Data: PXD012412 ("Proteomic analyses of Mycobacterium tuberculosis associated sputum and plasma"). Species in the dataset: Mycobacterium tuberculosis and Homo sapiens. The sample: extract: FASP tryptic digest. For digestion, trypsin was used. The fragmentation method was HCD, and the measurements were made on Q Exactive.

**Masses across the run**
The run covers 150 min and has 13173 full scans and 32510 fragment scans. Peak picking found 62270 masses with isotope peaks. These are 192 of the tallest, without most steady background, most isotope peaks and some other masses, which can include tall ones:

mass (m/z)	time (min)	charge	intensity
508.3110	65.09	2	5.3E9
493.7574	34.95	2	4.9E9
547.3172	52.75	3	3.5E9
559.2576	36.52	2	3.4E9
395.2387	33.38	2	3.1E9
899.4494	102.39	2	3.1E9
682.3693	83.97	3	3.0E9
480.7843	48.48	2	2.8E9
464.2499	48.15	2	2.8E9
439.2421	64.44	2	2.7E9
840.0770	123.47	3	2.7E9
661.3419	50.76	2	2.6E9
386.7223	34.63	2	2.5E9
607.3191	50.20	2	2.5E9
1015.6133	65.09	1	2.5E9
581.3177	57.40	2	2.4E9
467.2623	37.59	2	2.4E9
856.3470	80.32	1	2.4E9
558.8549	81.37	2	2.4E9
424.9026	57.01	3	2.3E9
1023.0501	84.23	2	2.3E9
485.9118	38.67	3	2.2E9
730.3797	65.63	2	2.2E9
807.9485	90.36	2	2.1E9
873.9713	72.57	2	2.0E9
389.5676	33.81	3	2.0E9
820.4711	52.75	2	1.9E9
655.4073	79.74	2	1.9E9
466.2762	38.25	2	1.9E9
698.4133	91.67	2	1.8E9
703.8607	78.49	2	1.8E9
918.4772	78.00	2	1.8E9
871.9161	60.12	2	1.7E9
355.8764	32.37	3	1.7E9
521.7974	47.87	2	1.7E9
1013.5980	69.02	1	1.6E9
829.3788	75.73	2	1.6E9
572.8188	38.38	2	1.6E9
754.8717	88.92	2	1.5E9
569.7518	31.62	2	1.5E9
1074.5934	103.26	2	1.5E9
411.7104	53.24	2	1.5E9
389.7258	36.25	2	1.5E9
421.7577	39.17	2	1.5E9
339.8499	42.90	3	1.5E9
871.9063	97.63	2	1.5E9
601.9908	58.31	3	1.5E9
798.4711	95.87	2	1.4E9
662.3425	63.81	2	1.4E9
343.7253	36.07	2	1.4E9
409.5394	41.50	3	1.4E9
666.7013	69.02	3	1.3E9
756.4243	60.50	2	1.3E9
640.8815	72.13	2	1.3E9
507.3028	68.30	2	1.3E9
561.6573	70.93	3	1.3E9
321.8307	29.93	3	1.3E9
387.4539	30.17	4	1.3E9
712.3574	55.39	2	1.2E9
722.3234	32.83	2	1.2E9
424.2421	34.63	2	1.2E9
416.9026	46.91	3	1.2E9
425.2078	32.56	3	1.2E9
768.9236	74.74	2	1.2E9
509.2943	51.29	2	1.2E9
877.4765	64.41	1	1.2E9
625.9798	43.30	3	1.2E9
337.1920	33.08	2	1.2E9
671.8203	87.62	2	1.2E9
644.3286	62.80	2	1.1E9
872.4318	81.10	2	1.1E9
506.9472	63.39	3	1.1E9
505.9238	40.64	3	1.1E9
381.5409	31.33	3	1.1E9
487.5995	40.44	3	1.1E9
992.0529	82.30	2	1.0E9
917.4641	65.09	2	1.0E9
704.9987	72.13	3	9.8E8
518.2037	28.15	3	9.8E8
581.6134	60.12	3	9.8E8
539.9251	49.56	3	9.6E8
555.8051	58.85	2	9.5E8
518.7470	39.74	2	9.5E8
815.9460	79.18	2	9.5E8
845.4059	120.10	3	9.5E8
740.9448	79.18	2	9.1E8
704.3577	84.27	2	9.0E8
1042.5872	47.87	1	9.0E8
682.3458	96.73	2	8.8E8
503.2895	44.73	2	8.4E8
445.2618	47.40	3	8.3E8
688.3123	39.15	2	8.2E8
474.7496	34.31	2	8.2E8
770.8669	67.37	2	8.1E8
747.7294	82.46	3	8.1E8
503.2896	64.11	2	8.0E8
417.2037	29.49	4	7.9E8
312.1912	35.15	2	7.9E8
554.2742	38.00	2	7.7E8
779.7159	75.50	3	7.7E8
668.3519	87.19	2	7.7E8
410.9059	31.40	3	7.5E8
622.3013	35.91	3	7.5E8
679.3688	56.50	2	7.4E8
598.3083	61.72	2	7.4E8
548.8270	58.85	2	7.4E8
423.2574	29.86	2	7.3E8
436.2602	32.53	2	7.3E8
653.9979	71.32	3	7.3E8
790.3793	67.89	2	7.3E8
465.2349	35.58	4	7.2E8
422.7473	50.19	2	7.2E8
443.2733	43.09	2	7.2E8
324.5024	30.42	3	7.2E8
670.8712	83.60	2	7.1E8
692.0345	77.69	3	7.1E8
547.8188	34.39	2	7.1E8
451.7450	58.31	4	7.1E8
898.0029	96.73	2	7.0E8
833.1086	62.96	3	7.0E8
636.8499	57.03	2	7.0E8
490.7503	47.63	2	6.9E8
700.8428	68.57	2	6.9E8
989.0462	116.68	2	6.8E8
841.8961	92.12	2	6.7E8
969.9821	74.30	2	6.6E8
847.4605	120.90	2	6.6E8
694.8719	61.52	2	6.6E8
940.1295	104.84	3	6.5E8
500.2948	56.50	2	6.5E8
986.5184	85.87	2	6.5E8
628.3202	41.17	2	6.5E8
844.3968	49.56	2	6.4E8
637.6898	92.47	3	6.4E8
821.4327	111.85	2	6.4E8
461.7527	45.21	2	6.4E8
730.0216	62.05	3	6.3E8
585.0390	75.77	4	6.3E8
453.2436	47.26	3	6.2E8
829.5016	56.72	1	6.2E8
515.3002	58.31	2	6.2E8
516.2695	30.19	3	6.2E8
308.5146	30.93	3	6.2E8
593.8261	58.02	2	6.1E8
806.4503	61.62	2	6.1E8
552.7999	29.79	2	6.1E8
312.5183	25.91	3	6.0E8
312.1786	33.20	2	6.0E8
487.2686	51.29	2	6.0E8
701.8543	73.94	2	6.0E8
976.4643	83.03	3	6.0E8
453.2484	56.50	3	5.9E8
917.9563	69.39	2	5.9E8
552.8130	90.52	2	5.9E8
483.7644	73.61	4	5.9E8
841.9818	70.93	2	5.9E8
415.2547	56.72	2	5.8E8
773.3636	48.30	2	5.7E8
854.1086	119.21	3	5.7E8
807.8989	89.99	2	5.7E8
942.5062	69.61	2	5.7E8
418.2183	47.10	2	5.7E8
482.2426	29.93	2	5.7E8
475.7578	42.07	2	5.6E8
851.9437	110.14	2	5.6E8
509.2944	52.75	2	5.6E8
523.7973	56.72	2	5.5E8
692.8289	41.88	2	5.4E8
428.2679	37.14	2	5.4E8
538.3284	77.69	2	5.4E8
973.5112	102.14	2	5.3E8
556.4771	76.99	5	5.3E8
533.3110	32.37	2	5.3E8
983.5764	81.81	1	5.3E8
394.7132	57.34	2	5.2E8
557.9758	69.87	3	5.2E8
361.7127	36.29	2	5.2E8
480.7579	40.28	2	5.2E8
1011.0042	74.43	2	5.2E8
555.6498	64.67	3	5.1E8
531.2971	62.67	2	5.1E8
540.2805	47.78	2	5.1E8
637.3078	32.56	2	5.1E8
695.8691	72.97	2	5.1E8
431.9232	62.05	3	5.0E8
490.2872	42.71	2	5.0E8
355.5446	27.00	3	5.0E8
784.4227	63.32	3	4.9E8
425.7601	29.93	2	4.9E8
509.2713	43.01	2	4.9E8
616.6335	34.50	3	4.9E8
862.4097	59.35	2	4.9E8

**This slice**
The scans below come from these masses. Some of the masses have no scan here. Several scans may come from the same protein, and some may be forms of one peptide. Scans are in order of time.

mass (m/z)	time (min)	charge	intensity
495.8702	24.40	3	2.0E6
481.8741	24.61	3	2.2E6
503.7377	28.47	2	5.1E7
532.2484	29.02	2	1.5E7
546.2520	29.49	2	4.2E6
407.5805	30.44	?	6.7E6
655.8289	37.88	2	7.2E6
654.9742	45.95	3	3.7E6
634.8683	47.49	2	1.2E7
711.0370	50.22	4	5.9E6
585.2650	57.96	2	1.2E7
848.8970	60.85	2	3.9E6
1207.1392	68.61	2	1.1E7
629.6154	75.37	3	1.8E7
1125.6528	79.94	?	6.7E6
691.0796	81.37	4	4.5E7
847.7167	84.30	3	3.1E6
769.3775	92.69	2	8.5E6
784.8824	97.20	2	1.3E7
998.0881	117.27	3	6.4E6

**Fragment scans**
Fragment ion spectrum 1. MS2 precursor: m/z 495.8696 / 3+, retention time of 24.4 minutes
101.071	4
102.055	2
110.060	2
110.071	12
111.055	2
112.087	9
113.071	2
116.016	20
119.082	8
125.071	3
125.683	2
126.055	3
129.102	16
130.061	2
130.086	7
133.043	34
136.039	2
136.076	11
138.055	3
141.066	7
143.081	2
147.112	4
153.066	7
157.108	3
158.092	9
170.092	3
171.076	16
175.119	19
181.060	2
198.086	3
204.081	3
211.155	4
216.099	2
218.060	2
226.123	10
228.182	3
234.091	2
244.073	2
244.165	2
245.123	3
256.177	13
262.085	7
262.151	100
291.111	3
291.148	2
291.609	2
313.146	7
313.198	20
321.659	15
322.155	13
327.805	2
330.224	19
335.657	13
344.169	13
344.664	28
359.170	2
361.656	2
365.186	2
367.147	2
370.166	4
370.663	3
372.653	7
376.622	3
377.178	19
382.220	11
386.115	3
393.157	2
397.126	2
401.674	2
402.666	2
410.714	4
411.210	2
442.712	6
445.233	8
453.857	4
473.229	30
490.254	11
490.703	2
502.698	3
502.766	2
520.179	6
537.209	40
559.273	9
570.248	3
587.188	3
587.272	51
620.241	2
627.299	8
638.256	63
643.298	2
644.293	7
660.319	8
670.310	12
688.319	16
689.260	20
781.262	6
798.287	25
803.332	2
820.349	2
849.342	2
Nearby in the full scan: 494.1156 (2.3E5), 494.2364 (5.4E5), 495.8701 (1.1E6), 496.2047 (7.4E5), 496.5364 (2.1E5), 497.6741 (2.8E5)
Candidate peptides:
1. RVGC[Carbamidomethyl]NTC[Carbamidomethyl]TC[Carbamidomethyl]DSR - 0.99
Source protein: Mucin-5AC (MUC5AC, P98088)
Assignments: 262.151 is y2 | 638.256 is y5 | 587.272 is b5 | 537.209 is y4 | 133.043 is immonium C(cam) | 473.229 is b4 | 344.664 is b6^2 | 798.287 is y6 | 313.198 is b3 | 175.119 is y1 | 377.178 is y3 | 688.319 is b6 | 256.177 is b2 | 335.657 is b6-H2O^2 | 670.310 is b6-H2O | 112.087 is immonium R-NH3 | 559.273 is a5 | 158.092 is y1-NH3 | 445.233 is a4 | 262.085 is int. TC[Carbamidomethyl] | 781.262 is y6-NH3 | 520.179 is y4-NH3 | 198.086 is int. NT-H2O | 245.123 is y2-NH3 | 570.248 is b5-NH3 | 157.108 is y1-H2O | 228.182 is a2 | 234.091 is int. TC[Carbamidomethyl]-CO | 216.099 is int. NT | 620.241 is y5-H2O | 218.060 is int. GC[Carbamidomethyl] | 244.073 is int. TC[Carbamidomethyl]-H2O | 359.170 is y3-H2O

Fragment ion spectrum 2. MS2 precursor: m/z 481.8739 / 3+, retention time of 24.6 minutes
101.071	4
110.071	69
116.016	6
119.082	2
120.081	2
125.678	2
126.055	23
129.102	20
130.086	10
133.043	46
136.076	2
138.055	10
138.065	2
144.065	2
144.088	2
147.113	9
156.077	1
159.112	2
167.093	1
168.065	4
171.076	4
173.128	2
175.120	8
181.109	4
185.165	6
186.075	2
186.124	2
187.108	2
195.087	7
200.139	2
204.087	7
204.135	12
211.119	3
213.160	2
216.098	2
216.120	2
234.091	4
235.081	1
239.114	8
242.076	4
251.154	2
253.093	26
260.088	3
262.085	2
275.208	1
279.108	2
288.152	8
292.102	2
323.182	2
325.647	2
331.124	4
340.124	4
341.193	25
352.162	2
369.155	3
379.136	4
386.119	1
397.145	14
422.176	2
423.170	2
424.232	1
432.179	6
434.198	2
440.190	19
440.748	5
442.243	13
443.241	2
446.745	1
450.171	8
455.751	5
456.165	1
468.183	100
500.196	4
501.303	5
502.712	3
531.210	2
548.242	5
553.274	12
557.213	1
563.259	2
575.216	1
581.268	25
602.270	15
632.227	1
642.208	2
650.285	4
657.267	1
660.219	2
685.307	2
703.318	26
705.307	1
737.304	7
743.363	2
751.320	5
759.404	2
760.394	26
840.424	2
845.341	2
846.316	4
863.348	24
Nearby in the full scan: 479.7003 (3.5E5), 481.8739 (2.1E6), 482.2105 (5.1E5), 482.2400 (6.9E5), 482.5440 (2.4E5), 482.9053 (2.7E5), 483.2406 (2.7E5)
Candidate peptides:
1. HDSGAIC[Carbamidomethyl]TC[Carbamidomethyl]THGK - 0.99
Source protein: Mucin-5AC (MUC5AC, P98088)
Assignments: 468.183 is b5 | 110.071 is immonium H | 133.043 is immonium C(cam) | 253.093 is b2 | 703.318 is y6 | 581.268 is b6 | 341.193 is y3 | 863.348 is y7 | 129.102 is y1-H2O | 440.190 is a5 | 602.270 is y5 | 397.145 is b4 | 442.243 is y4 | 204.135 is y2 | 553.274 is a6 | 130.086 is y1-NH3 | 147.113 is y1 | 450.171 is b5-H2O | 239.114 is int. TH | 195.087 is int. HG | 432.179 is y7^2 | 234.091 is int. C[Carbamidomethyl]T-CO | 331.124 is int. DSGA | 500.196 is int. TC[Carbamidomethyl]TH | 846.316 is y7-NH3 | 340.124 is b3 | 242.076 is int. DSG-H2O | 379.136 is b4-H2O | 211.119 is int. TH-CO | 260.088 is int. DSG | 352.162 is y6^2 | 563.259 is b6-H2O | 262.085 is int. C[Carbamidomethyl]T | 323.182 is y3-H2O | 186.124 is y2-H2O | 685.307 is y6-H2O | 423.170 is y7-H2O^2 | 845.341 is y7-H2O | 216.098 is int. SGA | 187.108 is y2-NH3 | 456.165 is int. C[Carbamidomethyl]THG | 167.093 is int. HG-CO | 424.232 is y4-H2O | 235.081 is b2-H2O

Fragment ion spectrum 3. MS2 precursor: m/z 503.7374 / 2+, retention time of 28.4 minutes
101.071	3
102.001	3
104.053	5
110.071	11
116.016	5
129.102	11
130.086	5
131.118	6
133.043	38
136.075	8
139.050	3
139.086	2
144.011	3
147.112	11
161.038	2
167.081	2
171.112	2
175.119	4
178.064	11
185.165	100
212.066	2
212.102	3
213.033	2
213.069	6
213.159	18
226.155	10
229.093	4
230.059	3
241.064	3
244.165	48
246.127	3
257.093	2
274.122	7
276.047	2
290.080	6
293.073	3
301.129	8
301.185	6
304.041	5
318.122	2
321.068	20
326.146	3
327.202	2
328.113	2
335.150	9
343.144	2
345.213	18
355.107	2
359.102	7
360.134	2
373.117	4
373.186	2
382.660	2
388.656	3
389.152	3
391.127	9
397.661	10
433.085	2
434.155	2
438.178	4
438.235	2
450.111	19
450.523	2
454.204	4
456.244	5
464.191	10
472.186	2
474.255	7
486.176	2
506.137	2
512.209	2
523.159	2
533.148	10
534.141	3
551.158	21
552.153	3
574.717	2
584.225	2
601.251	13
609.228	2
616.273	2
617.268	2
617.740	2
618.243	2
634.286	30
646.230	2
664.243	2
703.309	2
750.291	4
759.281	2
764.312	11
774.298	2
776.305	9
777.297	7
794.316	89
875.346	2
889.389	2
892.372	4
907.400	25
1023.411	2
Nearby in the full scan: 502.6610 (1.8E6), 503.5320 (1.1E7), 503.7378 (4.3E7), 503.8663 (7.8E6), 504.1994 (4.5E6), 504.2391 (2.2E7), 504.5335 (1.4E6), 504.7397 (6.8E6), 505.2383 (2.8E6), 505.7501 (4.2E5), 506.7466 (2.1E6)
Candidate peptides:
1. VLC[Carbamidomethyl]C[Carbamidomethyl]ETPK - 0.99
Source protein: Mucin-5AC (MUC5AC, P98088)
Assignments: 185.165 is a2 | 794.316 is y6 | 244.165 is y2 | 133.043 is immonium C(cam) | 634.286 is y5 | 907.400 is y7 | 551.158 is int. C[Carbamidomethyl]C[Carbamidomethyl]ET | 321.068 is int. C[Carbamidomethyl]C[Carbamidomethyl] | 450.111 is int. C[Carbamidomethyl]C[Carbamidomethyl]E | 345.213 is y3 | 213.159 is b2 | 147.112 is y1 | 129.102 is y1-H2O | 226.155 is y2-H2O | 397.661 is y6^2 | 776.305 is y6-H2O | 391.127 is int. C[Carbamidomethyl]ET | 274.122 is int. LC[Carbamidomethyl] | 474.255 is y4 | 777.297 is y6-NH3 | 290.080 is int. C[Carbamidomethyl]E | 456.244 is y4-H2O | 130.086 is y1-NH3 | 454.204 is y7^2 | 373.117 is int. C[Carbamidomethyl]ET-H2O | 388.656 is y6-H2O^2 | 246.127 is int. LC[Carbamidomethyl]-CO | 389.152 is y6-NH3^2 | 293.073 is int. C[Carbamidomethyl]C[Carbamidomethyl]-CO | 373.186 is b3 | 327.202 is y3-H2O | 616.273 is y5-H2O | 889.389 is y7-H2O | 434.155 is int. LC[Carbamidomethyl]C[Carbamidomethyl]
Probable co-eluting peptide: C[Carbamidomethyl]PNNMQYHEC[Carbamidomethyl]R [z=3] - 175.119 is y1 | 335.150 is y2 | 464.191 is y3 | 486.176 is b4 | 601.251 is y4 | 764.312 is y5 | 892.372 is y6 | 1023.411 is y7

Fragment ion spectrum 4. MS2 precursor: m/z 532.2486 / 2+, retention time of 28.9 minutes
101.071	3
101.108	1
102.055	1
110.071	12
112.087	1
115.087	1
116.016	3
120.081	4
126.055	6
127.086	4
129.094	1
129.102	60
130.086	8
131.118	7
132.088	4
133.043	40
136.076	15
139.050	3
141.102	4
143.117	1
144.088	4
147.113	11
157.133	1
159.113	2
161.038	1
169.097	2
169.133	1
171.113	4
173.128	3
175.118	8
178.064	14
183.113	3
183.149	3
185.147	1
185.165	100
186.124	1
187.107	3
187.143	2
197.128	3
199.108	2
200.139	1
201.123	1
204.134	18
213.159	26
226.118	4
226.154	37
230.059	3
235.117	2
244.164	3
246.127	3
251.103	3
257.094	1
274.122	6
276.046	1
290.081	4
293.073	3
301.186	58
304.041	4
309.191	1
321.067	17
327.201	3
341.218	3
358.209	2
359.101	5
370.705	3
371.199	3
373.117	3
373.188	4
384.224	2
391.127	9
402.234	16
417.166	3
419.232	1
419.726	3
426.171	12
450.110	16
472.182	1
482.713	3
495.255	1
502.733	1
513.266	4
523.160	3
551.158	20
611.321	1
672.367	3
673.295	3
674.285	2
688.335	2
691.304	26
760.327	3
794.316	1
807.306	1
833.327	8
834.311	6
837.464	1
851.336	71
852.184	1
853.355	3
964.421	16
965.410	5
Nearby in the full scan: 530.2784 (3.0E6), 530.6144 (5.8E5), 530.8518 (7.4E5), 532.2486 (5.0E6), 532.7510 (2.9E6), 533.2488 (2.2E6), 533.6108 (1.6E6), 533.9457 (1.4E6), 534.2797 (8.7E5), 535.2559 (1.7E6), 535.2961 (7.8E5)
Against scan 3, the neutral mass is about 57.02 Da heavier. Shared peaks include that scan's b2 and b3. Shifted by that mass: that scan's y1 to 204.134, y2 to 301.186, y3 to 402.234, y5 to 691.304, y6 to 851.336.
Candidate peptides:
1. VLC[Carbamidomethyl]C[Carbamidomethyl]ETPK[Carbamidomethyl] - 0.50
Source protein: Mucin-5AC (MUC5AC, P98088), if the peptide is right
Assignments: 185.165 is a2 | 851.336 is y6 | 301.186 is y2 | 133.043 is immonium C(cam) | 213.159 is b2 | 691.304 is y5 | 551.158 is int. C[Carbamidomethyl]C[Carbamidomethyl]ET | 204.134 is y1 | 321.067 is int. C[Carbamidomethyl]C[Carbamidomethyl] | 964.421 is y7 | 402.234 is y3 | 450.110 is int. C[Carbamidomethyl]C[Carbamidomethyl]E | 426.171 is y6^2 | 391.127 is int. C[Carbamidomethyl]ET | 833.327 is y6-H2O | 834.311 is y6-NH3 | 274.122 is int. LC[Carbamidomethyl] | 373.188 is b3 | 513.266 is y4-H2O | 171.113 is int. TP-CO | 290.081 is int. C[Carbamidomethyl]E | 673.295 is y5-H2O | 417.166 is y6-H2O^2 | 293.073 is int. C[Carbamidomethyl]C[Carbamidomethyl]-CO | 187.107 is y1-NH3 | 373.117 is int. C[Carbamidomethyl]ET-H2O | 246.127 is int. LC[Carbamidomethyl]-CO | 482.713 is y7^2 | 199.108 is int. TP | 384.224 is y3-H2O | 674.285 is y5-NH3 | 186.124 is y1-H2O | 102.055 is immonium E

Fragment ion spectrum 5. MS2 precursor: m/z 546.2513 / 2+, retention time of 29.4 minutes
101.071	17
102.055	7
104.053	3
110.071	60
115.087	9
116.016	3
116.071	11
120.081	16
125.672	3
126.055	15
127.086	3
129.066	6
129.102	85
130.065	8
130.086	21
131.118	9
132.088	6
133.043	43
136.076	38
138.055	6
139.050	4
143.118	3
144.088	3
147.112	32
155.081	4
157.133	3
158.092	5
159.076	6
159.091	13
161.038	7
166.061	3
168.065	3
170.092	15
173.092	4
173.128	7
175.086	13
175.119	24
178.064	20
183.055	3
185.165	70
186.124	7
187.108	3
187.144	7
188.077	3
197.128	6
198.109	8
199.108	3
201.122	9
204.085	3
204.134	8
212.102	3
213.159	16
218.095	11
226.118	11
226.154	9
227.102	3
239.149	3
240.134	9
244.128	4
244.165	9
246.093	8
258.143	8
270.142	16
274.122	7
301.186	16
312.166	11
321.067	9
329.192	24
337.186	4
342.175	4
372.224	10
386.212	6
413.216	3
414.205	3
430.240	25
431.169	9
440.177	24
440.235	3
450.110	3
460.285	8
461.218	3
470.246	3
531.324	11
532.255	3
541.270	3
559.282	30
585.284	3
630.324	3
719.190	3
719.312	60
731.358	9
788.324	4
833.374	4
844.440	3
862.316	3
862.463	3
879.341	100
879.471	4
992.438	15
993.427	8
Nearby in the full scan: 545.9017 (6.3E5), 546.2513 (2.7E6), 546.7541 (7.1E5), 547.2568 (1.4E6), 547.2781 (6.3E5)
Candidate peptides: none found

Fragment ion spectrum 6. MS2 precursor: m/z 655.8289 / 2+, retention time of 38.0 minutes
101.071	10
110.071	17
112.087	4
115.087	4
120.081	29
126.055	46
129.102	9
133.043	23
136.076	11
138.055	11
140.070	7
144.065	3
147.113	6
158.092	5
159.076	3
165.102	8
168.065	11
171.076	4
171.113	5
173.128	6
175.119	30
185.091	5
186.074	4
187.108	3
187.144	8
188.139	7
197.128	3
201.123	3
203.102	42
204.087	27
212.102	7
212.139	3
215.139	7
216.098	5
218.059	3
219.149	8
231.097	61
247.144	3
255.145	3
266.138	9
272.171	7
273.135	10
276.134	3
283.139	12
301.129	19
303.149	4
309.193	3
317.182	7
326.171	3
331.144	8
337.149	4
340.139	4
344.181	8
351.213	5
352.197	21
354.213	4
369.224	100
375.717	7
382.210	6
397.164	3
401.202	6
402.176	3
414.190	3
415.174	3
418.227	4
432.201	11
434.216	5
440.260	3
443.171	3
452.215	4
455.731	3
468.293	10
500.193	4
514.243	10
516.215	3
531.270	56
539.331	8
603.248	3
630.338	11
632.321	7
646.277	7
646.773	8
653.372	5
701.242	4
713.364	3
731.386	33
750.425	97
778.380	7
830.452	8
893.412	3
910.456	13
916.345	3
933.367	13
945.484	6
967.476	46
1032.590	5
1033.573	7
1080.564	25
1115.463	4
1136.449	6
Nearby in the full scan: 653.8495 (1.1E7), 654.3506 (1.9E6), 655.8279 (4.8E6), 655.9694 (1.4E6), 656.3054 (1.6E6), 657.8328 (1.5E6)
Candidate peptides:
1. TELGC[Carbamidomethyl]PNAVPPR - 0.99
Source protein: Mucin-5AC (MUC5AC, P98088)
Assignments: 369.224 is y3 | 750.425 is y7 | 231.097 is b2 | 967.476 is y9 | 203.102 is a2 | 175.119 is y1 | 1080.564 is y10 | 133.043 is immonium C(cam) | 352.197 is y3-NH3 | 910.456 is y8 | 283.139 is int. PNA | 468.293 is y4 | 331.144 is int. LGC[Carbamidomethyl] | 539.331 is y5 | 344.181 is b3 | 375.717 is y7^2 | 212.102 is int. PN | 272.171 is y2 | 401.202 is b4 | 382.210 is int. PNAV | 351.213 is y3-H2O | 158.092 is y1-NH3 | 653.372 is y6 | 171.113 is int. LG | 112.087 is immonium R-NH3 | 197.128 is int. VP | 443.171 is int. C[Carbamidomethyl]PNA | 255.145 is y2-NH3 | 218.059 is int. GC[Carbamidomethyl] | 455.731 is y8^2 | 326.171 is b3-H2O

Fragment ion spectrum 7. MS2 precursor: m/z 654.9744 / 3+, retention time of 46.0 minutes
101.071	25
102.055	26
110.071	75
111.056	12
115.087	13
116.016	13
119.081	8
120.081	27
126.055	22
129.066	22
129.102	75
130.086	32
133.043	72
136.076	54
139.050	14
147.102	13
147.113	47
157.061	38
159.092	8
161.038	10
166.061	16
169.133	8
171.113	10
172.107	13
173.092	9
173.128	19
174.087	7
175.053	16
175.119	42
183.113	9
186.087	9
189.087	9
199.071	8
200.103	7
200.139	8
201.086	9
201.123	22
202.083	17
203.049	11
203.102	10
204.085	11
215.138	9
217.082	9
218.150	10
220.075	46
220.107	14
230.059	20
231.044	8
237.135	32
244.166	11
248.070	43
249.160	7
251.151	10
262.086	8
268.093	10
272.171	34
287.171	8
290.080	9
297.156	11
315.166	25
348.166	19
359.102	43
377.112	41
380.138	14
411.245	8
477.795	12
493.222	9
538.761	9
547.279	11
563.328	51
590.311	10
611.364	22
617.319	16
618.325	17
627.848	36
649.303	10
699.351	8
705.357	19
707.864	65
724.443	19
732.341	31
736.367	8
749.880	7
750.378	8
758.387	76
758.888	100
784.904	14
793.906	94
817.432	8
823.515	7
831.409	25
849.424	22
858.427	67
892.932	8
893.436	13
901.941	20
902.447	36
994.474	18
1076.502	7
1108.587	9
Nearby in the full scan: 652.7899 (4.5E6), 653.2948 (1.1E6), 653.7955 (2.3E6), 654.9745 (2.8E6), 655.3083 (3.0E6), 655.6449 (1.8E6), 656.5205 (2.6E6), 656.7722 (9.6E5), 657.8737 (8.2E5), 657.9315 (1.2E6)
Candidate peptides:
1. C[Carbamidomethyl]SEATC[Carbamidomethyl]EGNNVISLRPR - 0.99
Source protein: Mucin-5AC (MUC5AC, P98088)
Assignments: 758.888 is y13^2 isotope | 793.906 is y14^2 | 758.387 is y13^2 | 133.043 is a1 | 858.427 is y15^2 | 707.864 is y12^2 | 563.328 is y10^2 | 220.075 is a2 | 359.102 is b3-H2O | 248.070 is b2 | 175.119 is y1 | 377.112 is b3 | 902.447 is y16^2 isotope | 627.848 is y11^2 | 272.171 is y2 | 102.055 is immonium E | 849.424 is y15-H2O^2 | 611.364 is y5-NH3 | 201.123 is int. IS | 230.059 is b2-H2O | 901.941 is y16^2 | 173.128 is int. IS-CO | 724.443 is y6-NH3 | 784.904 is y14-H2O^2 | 893.436 is y16-NH3^2 | 477.795 is y8^2 | 649.303 is precursor-NH3^3 | 173.092 is int. AT | 183.113 is int. IS-H2O | 189.087 is int. SE-CO | 201.086 is int. EA | 217.082 is int. SE | 290.080 is int. C[Carbamidomethyl]E | 199.071 is int. SE-H2O | 262.086 is int. TC[Carbamidomethyl] | 750.378 is y13-NH3^2 isotope | 699.351 is y12-NH3^2 | 411.245 is y3-NH3 | 892.932 is y16-H2O^2 | 749.880 is y13-NH3^2 | 823.515 is y7-NH3

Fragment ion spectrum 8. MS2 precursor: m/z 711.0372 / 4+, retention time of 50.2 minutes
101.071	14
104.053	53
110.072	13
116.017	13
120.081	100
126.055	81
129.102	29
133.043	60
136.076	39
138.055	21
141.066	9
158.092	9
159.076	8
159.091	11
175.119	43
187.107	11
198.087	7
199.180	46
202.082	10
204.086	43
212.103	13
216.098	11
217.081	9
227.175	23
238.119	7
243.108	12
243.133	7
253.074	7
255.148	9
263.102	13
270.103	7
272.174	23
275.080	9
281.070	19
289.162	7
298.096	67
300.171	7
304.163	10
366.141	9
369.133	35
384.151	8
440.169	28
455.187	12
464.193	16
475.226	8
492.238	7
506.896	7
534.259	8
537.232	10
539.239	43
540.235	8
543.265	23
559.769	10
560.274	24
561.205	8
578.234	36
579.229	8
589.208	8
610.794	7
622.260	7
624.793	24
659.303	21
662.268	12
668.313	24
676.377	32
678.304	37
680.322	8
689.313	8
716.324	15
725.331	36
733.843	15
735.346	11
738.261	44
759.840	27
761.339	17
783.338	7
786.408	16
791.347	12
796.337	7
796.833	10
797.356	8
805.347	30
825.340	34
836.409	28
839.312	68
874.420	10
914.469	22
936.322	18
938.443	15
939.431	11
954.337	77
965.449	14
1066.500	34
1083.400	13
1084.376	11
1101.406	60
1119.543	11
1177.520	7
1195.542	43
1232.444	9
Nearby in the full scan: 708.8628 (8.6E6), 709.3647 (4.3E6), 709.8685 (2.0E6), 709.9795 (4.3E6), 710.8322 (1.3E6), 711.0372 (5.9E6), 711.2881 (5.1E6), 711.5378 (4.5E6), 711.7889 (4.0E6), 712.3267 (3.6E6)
Candidate peptides:
1. C[Carbamidomethyl]HAAVKPGTYYSNC[Carbamidomethyl]MFDTC[Carbamidomethyl]NC[Carbamidomethyl]ER - 0.99
Source protein: Mucin-5AC (MUC5AC, P98088)
Assignments: 120.081 is immonium F | 954.337 is y7 | 839.312 is y6 | 298.096 is b2 | 1101.406 is y8 | 133.043 is a1 | 104.053 is immonium M | 738.261 is y5 | 175.119 is y1 | 539.239 is b5 | 136.076 is immonium Y | 725.331 is b13^2 | 578.234 is y4 | 369.133 is b3 | 805.347 is b14^2 | 440.169 is b4 | 624.793 is b11^2 | 668.313 is b12^2 | 543.265 is b10^2 | 659.303 is b12-H2O^2 | 936.322 is y7-H2O | 464.193 is y3 | 716.324 is b13-H2O^2 | 1083.400 is y8-H2O | 263.102 is int. FD | 110.072 is immonium H | 1084.376 is y8-NH3 | 304.163 is y2 | 537.232 is b14^3 | 796.833 is b14-NH3^2 | 202.082 is int. SN | 141.066 is int. GT-H2O | 158.092 is y1-NH3 | 275.080 is int. NC[Carbamidomethyl] | 1232.444 is y9 | 217.081 is int. DT | 561.205 is y4-NH3 | 159.076 is int. GT | 534.259 is b10-H2O^2 | 796.337 is b14-H2O^2 | 270.103 is a2

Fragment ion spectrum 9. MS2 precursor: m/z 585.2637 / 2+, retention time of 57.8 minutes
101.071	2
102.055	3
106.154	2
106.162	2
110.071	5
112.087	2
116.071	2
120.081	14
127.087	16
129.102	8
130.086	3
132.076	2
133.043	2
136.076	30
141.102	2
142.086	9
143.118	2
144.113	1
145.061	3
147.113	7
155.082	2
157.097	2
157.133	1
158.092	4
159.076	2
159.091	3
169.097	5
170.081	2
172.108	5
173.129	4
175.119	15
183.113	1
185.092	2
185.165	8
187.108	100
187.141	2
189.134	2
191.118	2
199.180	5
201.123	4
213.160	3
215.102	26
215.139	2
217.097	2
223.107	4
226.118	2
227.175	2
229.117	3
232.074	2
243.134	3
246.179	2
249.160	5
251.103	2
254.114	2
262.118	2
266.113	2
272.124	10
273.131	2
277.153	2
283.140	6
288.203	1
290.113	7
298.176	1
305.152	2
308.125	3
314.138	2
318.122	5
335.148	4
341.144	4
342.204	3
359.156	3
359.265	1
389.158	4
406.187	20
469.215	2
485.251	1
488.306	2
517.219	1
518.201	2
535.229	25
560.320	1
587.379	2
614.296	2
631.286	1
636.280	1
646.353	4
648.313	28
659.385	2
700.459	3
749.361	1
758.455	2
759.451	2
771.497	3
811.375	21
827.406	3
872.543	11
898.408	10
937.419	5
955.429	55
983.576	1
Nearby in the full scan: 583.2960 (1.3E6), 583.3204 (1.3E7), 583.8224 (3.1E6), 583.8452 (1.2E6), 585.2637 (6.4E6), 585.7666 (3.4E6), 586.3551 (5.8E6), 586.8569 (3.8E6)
Candidate peptides:
1. DVGSYLEAC[Carbamidomethyl]R - 0.99
Source protein: Mucin-5AC (MUC5AC, P98088)
Assignments: 187.108 is a2 | 955.429 is y8 | 136.076 is immonium Y | 648.313 is y5 | 215.102 is b2 | 535.229 is y4 | 811.375 is y6 | 406.187 is y3 | 175.119 is y1 | 898.408 is y7 | 272.124 is b3 | 129.102 is int. VG-CO | 290.113 is int. GSY-H2O | 937.419 is y8-H2O | 318.122 is y2-NH3 | 249.160 is int. YL-CO | 223.107 is int. SY-CO | 158.092 is y1-NH3 | 341.144 is b4-H2O | 389.158 is y3-NH3 | 335.148 is y2 | 359.156 is b4 | 308.125 is int. GSY | 243.134 is int. LE | 145.061 is int. GS | 102.055 is immonium E | 133.043 is immonium C(cam) | 112.087 is immonium R-NH3 | 518.201 is y4-NH3 | 215.139 is int. LE-CO | 469.215 is y8-H2O^2 | 157.097 is int. VG | 251.103 is int. SY | 277.153 is int. YL | 254.114 is b3-H2O | 232.074 is int. AC[Carbamidomethyl] | 517.219 is y4-H2O | 631.286 is y5-NH3

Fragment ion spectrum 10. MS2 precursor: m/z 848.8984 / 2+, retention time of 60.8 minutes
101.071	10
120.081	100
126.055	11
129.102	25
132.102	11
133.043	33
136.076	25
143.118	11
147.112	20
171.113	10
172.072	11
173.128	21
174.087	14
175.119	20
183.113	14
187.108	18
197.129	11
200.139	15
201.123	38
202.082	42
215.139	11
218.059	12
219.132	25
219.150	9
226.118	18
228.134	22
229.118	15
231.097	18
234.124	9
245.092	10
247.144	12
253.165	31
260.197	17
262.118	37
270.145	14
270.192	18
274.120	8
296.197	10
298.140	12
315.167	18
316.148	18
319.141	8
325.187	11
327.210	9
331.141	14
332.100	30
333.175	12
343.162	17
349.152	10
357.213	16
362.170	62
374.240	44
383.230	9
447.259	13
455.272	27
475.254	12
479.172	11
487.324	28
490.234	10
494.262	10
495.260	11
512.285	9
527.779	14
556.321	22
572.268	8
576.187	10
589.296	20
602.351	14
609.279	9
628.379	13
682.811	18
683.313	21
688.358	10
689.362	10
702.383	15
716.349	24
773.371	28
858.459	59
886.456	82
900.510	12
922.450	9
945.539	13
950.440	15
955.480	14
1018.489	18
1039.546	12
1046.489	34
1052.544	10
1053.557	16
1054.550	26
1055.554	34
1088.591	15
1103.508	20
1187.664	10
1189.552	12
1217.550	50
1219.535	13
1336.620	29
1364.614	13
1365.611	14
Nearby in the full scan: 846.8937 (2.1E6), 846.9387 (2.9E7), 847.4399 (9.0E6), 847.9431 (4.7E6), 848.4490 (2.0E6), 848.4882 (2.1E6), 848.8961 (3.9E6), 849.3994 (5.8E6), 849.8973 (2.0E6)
Candidate peptides:
1. LRGQTC[Carbamidomethyl]GLC[Carbamidomethyl]GNFNSI - 0.99
Source protein: Mucin-5AC (MUC5AC, P98088)
Assignments: 120.081 is immonium F | 886.456 is b8 | 858.459 is a8 | 1217.550 is b11 | 201.123 is y2-H2O | 1046.489 is b9 | 133.043 is immonium C(cam) | 253.165 is b2-NH3 | 332.100 is int. C[Carbamidomethyl]GN | 1336.620 is a12 | 773.371 is b7 | 455.272 is b4 | 219.132 is y2 | 716.349 is b6 | 556.321 is b5 | 683.313 is b12^2 isotope | 1103.508 is b10 | 1018.489 is a9 | 682.811 is b12^2 | 270.192 is b2 | 316.148 is y3-NH3 | 315.167 is y3-H2O | 1365.611 is b12 isotope | 331.141 is int. C[Carbamidomethyl]GL | 1364.614 is b12 | 333.175 is y3 | 1189.552 is a11 | 132.102 is y1 | 479.172 is int. C[Carbamidomethyl]GNF | 101.071 is immonium Q | 349.152 is int. FNS | 688.358 is a6 | 609.279 is b11^2 | 327.210 is b3 | 319.141 is int. GNF

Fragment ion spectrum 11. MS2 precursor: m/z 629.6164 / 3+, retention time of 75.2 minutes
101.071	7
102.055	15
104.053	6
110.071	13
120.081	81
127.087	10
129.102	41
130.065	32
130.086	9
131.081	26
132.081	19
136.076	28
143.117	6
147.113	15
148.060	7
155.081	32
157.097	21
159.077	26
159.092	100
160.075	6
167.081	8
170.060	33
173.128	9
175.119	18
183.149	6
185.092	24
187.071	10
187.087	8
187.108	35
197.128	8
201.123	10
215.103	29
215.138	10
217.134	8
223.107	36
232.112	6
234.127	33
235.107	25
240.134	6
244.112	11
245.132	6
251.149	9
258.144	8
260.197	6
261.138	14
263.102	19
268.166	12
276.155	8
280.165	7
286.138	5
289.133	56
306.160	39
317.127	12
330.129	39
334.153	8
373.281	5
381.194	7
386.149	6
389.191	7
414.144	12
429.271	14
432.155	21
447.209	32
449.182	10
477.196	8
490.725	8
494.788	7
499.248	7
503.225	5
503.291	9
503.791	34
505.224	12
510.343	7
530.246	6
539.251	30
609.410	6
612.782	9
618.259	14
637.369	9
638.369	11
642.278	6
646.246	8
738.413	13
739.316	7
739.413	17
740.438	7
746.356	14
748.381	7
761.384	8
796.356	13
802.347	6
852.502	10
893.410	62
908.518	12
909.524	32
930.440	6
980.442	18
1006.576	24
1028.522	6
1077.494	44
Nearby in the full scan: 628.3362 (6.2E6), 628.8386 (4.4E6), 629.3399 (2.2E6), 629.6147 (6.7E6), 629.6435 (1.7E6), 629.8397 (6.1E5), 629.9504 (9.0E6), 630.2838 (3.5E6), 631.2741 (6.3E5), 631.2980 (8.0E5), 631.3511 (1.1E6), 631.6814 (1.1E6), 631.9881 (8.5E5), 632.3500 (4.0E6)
Candidate peptides:
1. WFDVDFPSPGPHGGDKE - 0.99
Source protein: Mucin-5AC (MUC5AC, P98088)
Assignments: 159.092 is immonium W | 120.081 is immonium F | 893.410 is y9 | 1077.494 is y11 | 306.160 is a2 | 330.129 is int. DVD | 447.209 is y9^2 | 539.251 is y11^2 | 980.442 is y10 | 102.055 is immonium E | 110.071 is immonium H | 796.356 is y8 | 505.224 is y5 | 244.112 is y5-H2O^2 | 449.182 is b3 | 612.782 is y12^2 | 477.196 is int. FDVD | 258.144 is y2-H2O | 276.155 is y2 | 187.087 is y3-H2O^2 | 334.153 is b2 | 490.725 is y10^2 | 389.191 is int. PGPH | 148.060 is y1 | 642.278 is y6

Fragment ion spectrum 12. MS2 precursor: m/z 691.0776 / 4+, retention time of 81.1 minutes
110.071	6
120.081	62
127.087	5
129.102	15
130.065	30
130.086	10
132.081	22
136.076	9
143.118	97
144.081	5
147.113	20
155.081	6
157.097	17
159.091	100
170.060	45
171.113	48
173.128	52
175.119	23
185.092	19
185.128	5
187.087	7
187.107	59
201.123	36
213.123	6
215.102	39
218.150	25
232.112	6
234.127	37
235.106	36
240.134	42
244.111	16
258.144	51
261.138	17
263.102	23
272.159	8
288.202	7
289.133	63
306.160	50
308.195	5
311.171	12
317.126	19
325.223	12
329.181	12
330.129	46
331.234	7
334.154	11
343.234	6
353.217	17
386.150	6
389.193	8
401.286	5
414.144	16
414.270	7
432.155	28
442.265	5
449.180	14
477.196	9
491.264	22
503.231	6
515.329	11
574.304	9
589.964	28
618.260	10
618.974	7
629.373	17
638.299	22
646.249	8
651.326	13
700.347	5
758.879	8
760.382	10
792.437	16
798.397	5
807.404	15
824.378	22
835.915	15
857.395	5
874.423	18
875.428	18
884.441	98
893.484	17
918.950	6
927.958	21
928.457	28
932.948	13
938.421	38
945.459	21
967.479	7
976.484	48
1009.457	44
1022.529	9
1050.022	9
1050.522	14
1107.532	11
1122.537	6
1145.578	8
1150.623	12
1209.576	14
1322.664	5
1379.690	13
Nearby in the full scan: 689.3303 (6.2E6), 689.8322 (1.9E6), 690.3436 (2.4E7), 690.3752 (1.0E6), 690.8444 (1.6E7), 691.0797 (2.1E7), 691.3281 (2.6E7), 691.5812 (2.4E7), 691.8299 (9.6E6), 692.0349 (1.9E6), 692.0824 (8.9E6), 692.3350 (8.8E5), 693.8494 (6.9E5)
Against scan 11, the neutral mass is about 874.45 Da heavier. Shared peaks include scan 11's b2 and b3. Shifted by that mass, divided by the ion's charge: that scan's y1 to 1022.529 (y8 here), y2 to 1150.623 (y9 here), y5 to 1379.690 (y12 here), y9^2 to 884.441 (y16^2 here), y10^2 to 927.958 (y17^2 here).
Candidate peptides:
1. WFDVDFPSPGPHGGDKETYNNIIR - 0.99
Source protein: Mucin-5AC (MUC5AC, P98088)
Assignments: 159.091 is immonium W | 884.441 is y16^2 | 120.081 is immonium F | 306.160 is a2 | 976.484 is y18^2 | 330.129 is int. DVD | 589.964 is y16^3 | 928.457 is y17^2 isotope | 175.119 is y1 | 927.958 is y17^2 | 893.484 is y7 | 629.373 is y5 | 792.437 is y6 | 807.404 is y14^2 | 835.915 is y15^2 | 449.180 is b3 | 1050.522 is y19^2 isotope | 651.326 is y18^3 | 1379.690 is y12 | 1150.623 is y9 | 515.329 is y4 | 1107.532 is y20^2 | 334.154 is b2 | 1050.022 is y19^2 | 136.076 is immonium Y | 477.196 is int. FDVD | 1022.529 is y8 | 758.879 is y13^2 | 389.193 is int. PGPH | 967.479 is y18-H2O^2 | 288.202 is y2 | 618.974 is y17^3 | 918.950 is y17-H2O^2 | 110.071 is immonium H | 798.397 is y14-H2O^2 | 700.347 is y19^3 | 401.286 is y3 | 1322.664 is y11
Probable co-eluting peptide: GISLANWM[Oxidation]C[Carbamidomethyl]LAK [z=2] - 147.113 is y1 | 171.113 is b2 | 218.150 is y2 | 258.144 is b3 | 331.234 is y3 | 442.265 is b5 | 491.264 is y4 | 638.299 is y5 | 824.378 is y6 | 938.421 is y7 | 1009.457 is y8 | 1122.537 is y9 | 1209.576 is y10

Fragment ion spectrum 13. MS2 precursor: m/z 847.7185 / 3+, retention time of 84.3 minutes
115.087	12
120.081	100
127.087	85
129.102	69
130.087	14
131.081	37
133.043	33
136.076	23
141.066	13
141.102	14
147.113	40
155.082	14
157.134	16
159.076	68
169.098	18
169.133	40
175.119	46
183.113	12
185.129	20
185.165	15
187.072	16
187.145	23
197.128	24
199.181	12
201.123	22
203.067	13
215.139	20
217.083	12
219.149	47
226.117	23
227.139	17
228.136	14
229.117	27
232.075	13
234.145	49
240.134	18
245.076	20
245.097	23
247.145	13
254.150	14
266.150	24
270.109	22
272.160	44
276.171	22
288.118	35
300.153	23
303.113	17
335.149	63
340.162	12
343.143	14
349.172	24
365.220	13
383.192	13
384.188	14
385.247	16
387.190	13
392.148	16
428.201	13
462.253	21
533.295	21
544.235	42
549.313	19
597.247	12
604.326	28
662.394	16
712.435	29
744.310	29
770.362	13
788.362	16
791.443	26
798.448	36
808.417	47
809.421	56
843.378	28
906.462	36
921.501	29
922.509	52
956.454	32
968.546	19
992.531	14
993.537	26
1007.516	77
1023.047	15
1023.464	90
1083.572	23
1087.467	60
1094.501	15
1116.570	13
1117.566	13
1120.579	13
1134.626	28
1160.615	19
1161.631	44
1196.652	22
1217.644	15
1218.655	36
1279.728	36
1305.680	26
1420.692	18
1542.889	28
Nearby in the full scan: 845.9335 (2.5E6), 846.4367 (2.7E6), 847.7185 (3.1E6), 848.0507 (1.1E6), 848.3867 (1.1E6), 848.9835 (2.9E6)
Candidate peptides:
1. LSC[Carbamidomethyl]IGGQ[Deamidated]APAPVC[Carbamidomethyl]AAPM[Oxidation]VFFDC[Carbamidomethyl]R - 0.85
Source protein: Mucin-5AC (MUC5AC, P98088)
Assignments: 120.081 is immonium F | 1023.464 is y8-CH4SO | 335.149 is y2 | 1087.467 is y8 | 175.119 is y1 | 544.235 is y8^2 | 133.043 is immonium C(cam) | 956.454 is b10 | 744.310 is y5 | 843.378 is y6 | 201.123 is b2 | 788.362 is b8 | 1094.501 is y9-CH4SO | 343.143 is b3-H2O | 770.362 is b8-H2O | 183.113 is b2-H2O | 217.083 is y3-NH3^2 | 597.247 is y4

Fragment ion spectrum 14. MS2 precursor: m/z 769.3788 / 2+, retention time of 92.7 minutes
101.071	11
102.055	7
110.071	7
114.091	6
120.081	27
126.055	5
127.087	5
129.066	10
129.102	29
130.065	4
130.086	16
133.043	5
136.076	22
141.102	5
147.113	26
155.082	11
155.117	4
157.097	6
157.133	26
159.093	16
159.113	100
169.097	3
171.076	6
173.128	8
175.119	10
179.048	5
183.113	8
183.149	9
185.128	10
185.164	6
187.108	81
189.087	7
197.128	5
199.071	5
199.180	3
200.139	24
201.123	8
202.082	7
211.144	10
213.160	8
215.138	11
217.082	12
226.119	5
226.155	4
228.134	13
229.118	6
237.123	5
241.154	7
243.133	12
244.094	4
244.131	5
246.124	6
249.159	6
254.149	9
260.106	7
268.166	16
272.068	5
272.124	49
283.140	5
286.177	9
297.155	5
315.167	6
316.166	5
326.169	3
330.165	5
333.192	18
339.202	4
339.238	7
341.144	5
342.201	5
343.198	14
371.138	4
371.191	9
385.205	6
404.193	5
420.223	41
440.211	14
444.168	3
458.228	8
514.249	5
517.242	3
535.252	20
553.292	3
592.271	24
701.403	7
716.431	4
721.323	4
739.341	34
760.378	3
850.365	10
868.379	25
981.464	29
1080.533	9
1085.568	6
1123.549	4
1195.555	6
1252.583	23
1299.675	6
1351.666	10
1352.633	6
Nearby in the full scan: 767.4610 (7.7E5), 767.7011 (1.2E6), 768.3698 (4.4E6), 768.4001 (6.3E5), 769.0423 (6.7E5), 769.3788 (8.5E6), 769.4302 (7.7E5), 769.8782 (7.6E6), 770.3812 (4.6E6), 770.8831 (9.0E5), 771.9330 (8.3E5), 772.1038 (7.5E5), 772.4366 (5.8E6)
Candidate peptides:
1. SVVGDVLEFGN[Deamidated]SWK - 0.99
Source protein: Mucin-5AC (MUC5AC, P98088)
Assignments: 159.113 is a2 | 187.108 is b2 | 272.124 is int. VGD | 420.223 is y3 | 739.341 is y6 | 981.464 is y8 | 129.102 is y1-H2O | 120.081 is immonium F | 147.113 is y1 | 868.379 is y7 | 592.271 is y5 | 1252.583 is y11 | 535.252 is y4 | 333.192 is y2 | 130.086 is y1-NH3 | 268.166 is b3-H2O | 159.093 is immonium W | 440.211 is b5-H2O | 343.198 is b4 | 243.133 is int. LE | 215.138 is int. LE-CO | 1351.666 is y12 | 850.365 is y7-H2O | 1080.533 is y9 | 371.191 is int. VVGD | 286.177 is b3 | 458.228 is b5 | 213.160 is int. VL | 102.055 is immonium E | 1195.555 is y10 | 185.164 is int. VL-CO | 385.205 is int. GDVL | 157.097 is int. VG | 342.201 is int. VLE | 316.166 is y2-NH3 | 721.323 is y6-H2O | 760.378 is precursor-H2O^2 | 517.242 is y4-H2O | 169.097 is b2-H2O

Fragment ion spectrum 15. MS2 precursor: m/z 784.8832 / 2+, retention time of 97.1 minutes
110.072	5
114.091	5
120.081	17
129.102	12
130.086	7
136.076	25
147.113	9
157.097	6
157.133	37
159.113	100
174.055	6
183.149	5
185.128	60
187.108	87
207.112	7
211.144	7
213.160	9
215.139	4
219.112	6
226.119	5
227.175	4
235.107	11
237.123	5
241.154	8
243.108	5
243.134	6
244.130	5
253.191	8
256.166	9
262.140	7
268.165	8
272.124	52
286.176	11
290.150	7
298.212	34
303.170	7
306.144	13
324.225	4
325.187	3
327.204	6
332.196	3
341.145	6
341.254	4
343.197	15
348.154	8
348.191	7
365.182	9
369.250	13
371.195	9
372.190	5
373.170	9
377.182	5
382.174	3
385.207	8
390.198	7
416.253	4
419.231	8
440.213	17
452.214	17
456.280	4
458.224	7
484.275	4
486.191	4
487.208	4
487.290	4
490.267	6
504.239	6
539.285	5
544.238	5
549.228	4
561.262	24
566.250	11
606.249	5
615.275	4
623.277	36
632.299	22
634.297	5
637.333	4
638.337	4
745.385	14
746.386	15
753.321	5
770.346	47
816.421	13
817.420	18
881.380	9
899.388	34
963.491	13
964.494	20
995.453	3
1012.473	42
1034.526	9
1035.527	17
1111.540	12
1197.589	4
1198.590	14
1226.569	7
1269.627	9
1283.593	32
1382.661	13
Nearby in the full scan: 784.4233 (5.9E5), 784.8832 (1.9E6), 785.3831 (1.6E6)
Compared with scan 14, this peptide measures about 31.01 Da heavier. The peaks in common include scan 14's b2, b3, b4, b5 and y1. Shifted by that mass: scan 14's y4 to 566.250, y5 to 623.277, y6 to 770.346, y7 to 899.388, y8 to 1012.473.
Candidate peptides:
1. SVVGDVLEFGNSW[Dioxidation]K - 0.90
Source protein: Mucin-5AC (MUC5AC, P98088)
Assignments: 159.113 is a2 | 187.108 is b2 | 272.124 is int. VGD | 770.346 is y6 | 1012.473 is y8 | 623.277 is y5 | 899.388 is y7 | 1283.593 is y11 | 120.081 is immonium F | 452.214 is y3 | 440.213 is b5-H2O | 343.197 is b4 | 1382.661 is y12 | 1111.540 is y9 | 129.102 is y1-H2O | 566.250 is y4 | 286.176 is b3 | 256.166 is int. VVG | 881.380 is y7-H2O | 147.113 is y1 | 213.160 is int. VL | 365.182 is y2 | 371.195 is int. VVGD | 268.165 is b3-H2O | 348.154 is y2-NH3 | 385.207 is int. GDVL | 1226.569 is y10 | 458.224 is b5 | 130.086 is y1-NH3 | 157.097 is int. VG | 243.134 is int. LE | 753.321 is y6-NH3 | 539.285 is b6-H2O | 606.249 is y5-NH3 | 549.228 is y4-NH3 | 215.139 is int. LE-CO | 325.187 is b4-H2O | 995.453 is y8-NH3

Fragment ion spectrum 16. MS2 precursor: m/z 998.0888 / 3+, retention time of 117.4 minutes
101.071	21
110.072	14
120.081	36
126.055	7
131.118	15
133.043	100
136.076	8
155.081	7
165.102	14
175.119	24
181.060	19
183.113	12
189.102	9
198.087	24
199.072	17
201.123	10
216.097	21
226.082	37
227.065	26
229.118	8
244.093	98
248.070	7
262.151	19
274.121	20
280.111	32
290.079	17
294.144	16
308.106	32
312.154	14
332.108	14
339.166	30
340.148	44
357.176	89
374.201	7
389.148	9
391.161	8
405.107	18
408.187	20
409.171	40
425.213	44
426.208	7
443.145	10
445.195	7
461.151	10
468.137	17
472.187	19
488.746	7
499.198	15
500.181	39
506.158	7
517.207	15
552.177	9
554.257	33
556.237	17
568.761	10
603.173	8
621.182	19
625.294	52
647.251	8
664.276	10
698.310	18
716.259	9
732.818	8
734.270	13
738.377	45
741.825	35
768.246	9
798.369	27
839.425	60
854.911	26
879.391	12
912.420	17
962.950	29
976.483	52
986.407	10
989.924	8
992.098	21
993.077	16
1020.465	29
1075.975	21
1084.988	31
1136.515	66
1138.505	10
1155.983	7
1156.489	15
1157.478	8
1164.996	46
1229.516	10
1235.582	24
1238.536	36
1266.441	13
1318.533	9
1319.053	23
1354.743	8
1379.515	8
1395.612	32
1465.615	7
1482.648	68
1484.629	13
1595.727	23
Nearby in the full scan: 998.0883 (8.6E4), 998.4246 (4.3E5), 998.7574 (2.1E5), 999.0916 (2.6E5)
Candidate peptides:
1. QDLC[Carbamidomethyl]FC[Carbamidomethyl]EDTDLLSC[Carbamidomethyl]VC[Carbamidomethyl]HTLAEYSR - 0.99
Source protein: Mucin-5AC (MUC5AC, P98088)
Assignments: 133.043 is immonium C(cam) | 244.093 is b2 | 357.176 is b3 | 1482.648 is y12 | 1136.515 is y9 | 839.425 is y7 | 976.483 is y8 | 625.294 is y5 | 1164.996 is y19^2 | 738.377 is y6 | 425.213 is y3 | 340.148 is b3-NH3 | 500.181 is b4-NH3 | 226.082 is b2-H2O | 120.081 is immonium F | 1238.536 is y20^2 | 741.825 is y12^2 | 554.257 is y4 | 280.111 is int. C[Carbamidomethyl]F-CO | 308.106 is int. C[Carbamidomethyl]F | 1395.612 is y11 | 1084.988 is y18^2 | 339.166 is b3-H2O | 962.950 is y16^2 | 1020.465 is y17^2 | 798.369 is y13^2 | 227.065 is b2-NH3 | 854.911 is y14^2 | 1235.582 is y10 | 175.119 is y1 | 1595.727 is y13 | 216.097 is a2 | 101.071 is a1 | 1075.975 is y18-H2O^2 | 274.121 is int. LC[Carbamidomethyl] | 408.187 is y3-NH3 | 262.151 is y2 | 698.310 is y11^2 | 405.107 is int. C[Carbamidomethyl]ED | 290.079 is int. C[Carbamidomethyl]E | 912.420 is y15^2 | 468.137 is int. C[Carbamidomethyl]FC[Carbamidomethyl] | 517.207 is b4 | 499.198 is b4-H2O | 1156.489 is y19-NH3^2 | 332.108 is int. DTD | 110.072 is immonium H | 1266.441 is b10-H2O | 183.113 is int. LS-H2O | 568.761 is y9^2 | 461.151 is int. EDTD | 201.123 is int. LS | 1229.516 is y20-H2O^2 | 664.276 is b5 | 389.148 is int. DLC[Carbamidomethyl] | 552.177 is int. FC[Carbamidomethyl]ED | 732.818 is y12-H2O^2 | 229.118 is int. DL | 136.076 is immonium Y | 1379.515 is b11-H2O | 647.251 is b5-NH3 | 1155.983 is y19-H2O^2 | 248.070 is int. SC[Carbamidomethyl] | 506.158 is int. C[Carbamidomethyl]EDT | 1465.615 is y12-NH3 | 488.746 is y8^2 | 445.195 is int. DTDL

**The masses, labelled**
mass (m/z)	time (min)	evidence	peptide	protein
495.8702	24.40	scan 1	RVGC[Carbamidomethyl]NTC[Carbamidomethyl]TC[Carbamidomethyl]DSR	MUC5AC
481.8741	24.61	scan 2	HDSGAIC[Carbamidomethyl]TC[Carbamidomethyl]THGK	MUC5AC
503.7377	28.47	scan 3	VLC[Carbamidomethyl]C[Carbamidomethyl]ETPK	MUC5AC
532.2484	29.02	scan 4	VLC[Carbamidomethyl]C[Carbamidomethyl]ETPK[Carbamidomethyl] (uncertain)	MUC5AC, if the peptide is right
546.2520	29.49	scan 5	unknown	-
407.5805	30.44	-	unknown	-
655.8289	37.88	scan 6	TELGC[Carbamidomethyl]PNAVPPR	MUC5AC
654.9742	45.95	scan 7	C[Carbamidomethyl]SEATC[Carbamidomethyl]EGNNVISLRPR	MUC5AC
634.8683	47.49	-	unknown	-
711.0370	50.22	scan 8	C[Carbamidomethyl]HAAVKPGTYYSNC[Carbamidomethyl]MFDTC[Carbamidomethyl]NC[Carbamidomethyl]ER	MUC5AC
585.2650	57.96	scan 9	DVGSYLEAC[Carbamidomethyl]R	MUC5AC
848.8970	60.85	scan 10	LRGQTC[Carbamidomethyl]GLC[Carbamidomethyl]GNFNSI	MUC5AC
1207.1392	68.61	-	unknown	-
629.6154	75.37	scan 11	WFDVDFPSPGPHGGDKE	MUC5AC
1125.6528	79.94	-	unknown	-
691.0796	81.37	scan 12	WFDVDFPSPGPHGGDKETYNNIIR	MUC5AC
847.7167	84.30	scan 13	LSC[Carbamidomethyl]IGGQ[Deamidated]APAPVC[Carbamidomethyl]AAPM[Oxidation]VFFDC[Carbamidomethyl]R	MUC5AC
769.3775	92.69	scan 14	SVVGDVLEFGN[Deamidated]SWK	MUC5AC
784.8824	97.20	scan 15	SVVGDVLEFGNSW[Dioxidation]K	MUC5AC
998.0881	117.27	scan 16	QDLC[Carbamidomethyl]FC[Carbamidomethyl]EDTDLLSC[Carbamidomethyl]VC[Carbamidomethyl]HTLAEYSR	MUC5AC

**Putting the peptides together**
- Scans 1, 2, 3, 6, 7, 8, 9, 10, 11, 12, 13, 14, 15 and 16: 13 peptides of Mucin-5AC (MUC5AC, P98088). These scans cover residues 283-316, 563-577, 644-666, 777-812, 879-890, 1053-1066, 1752-1775, 2211-2218, 4848-4859 and 4870-4886 of its 5654 residues. Scan 4 may belong here too.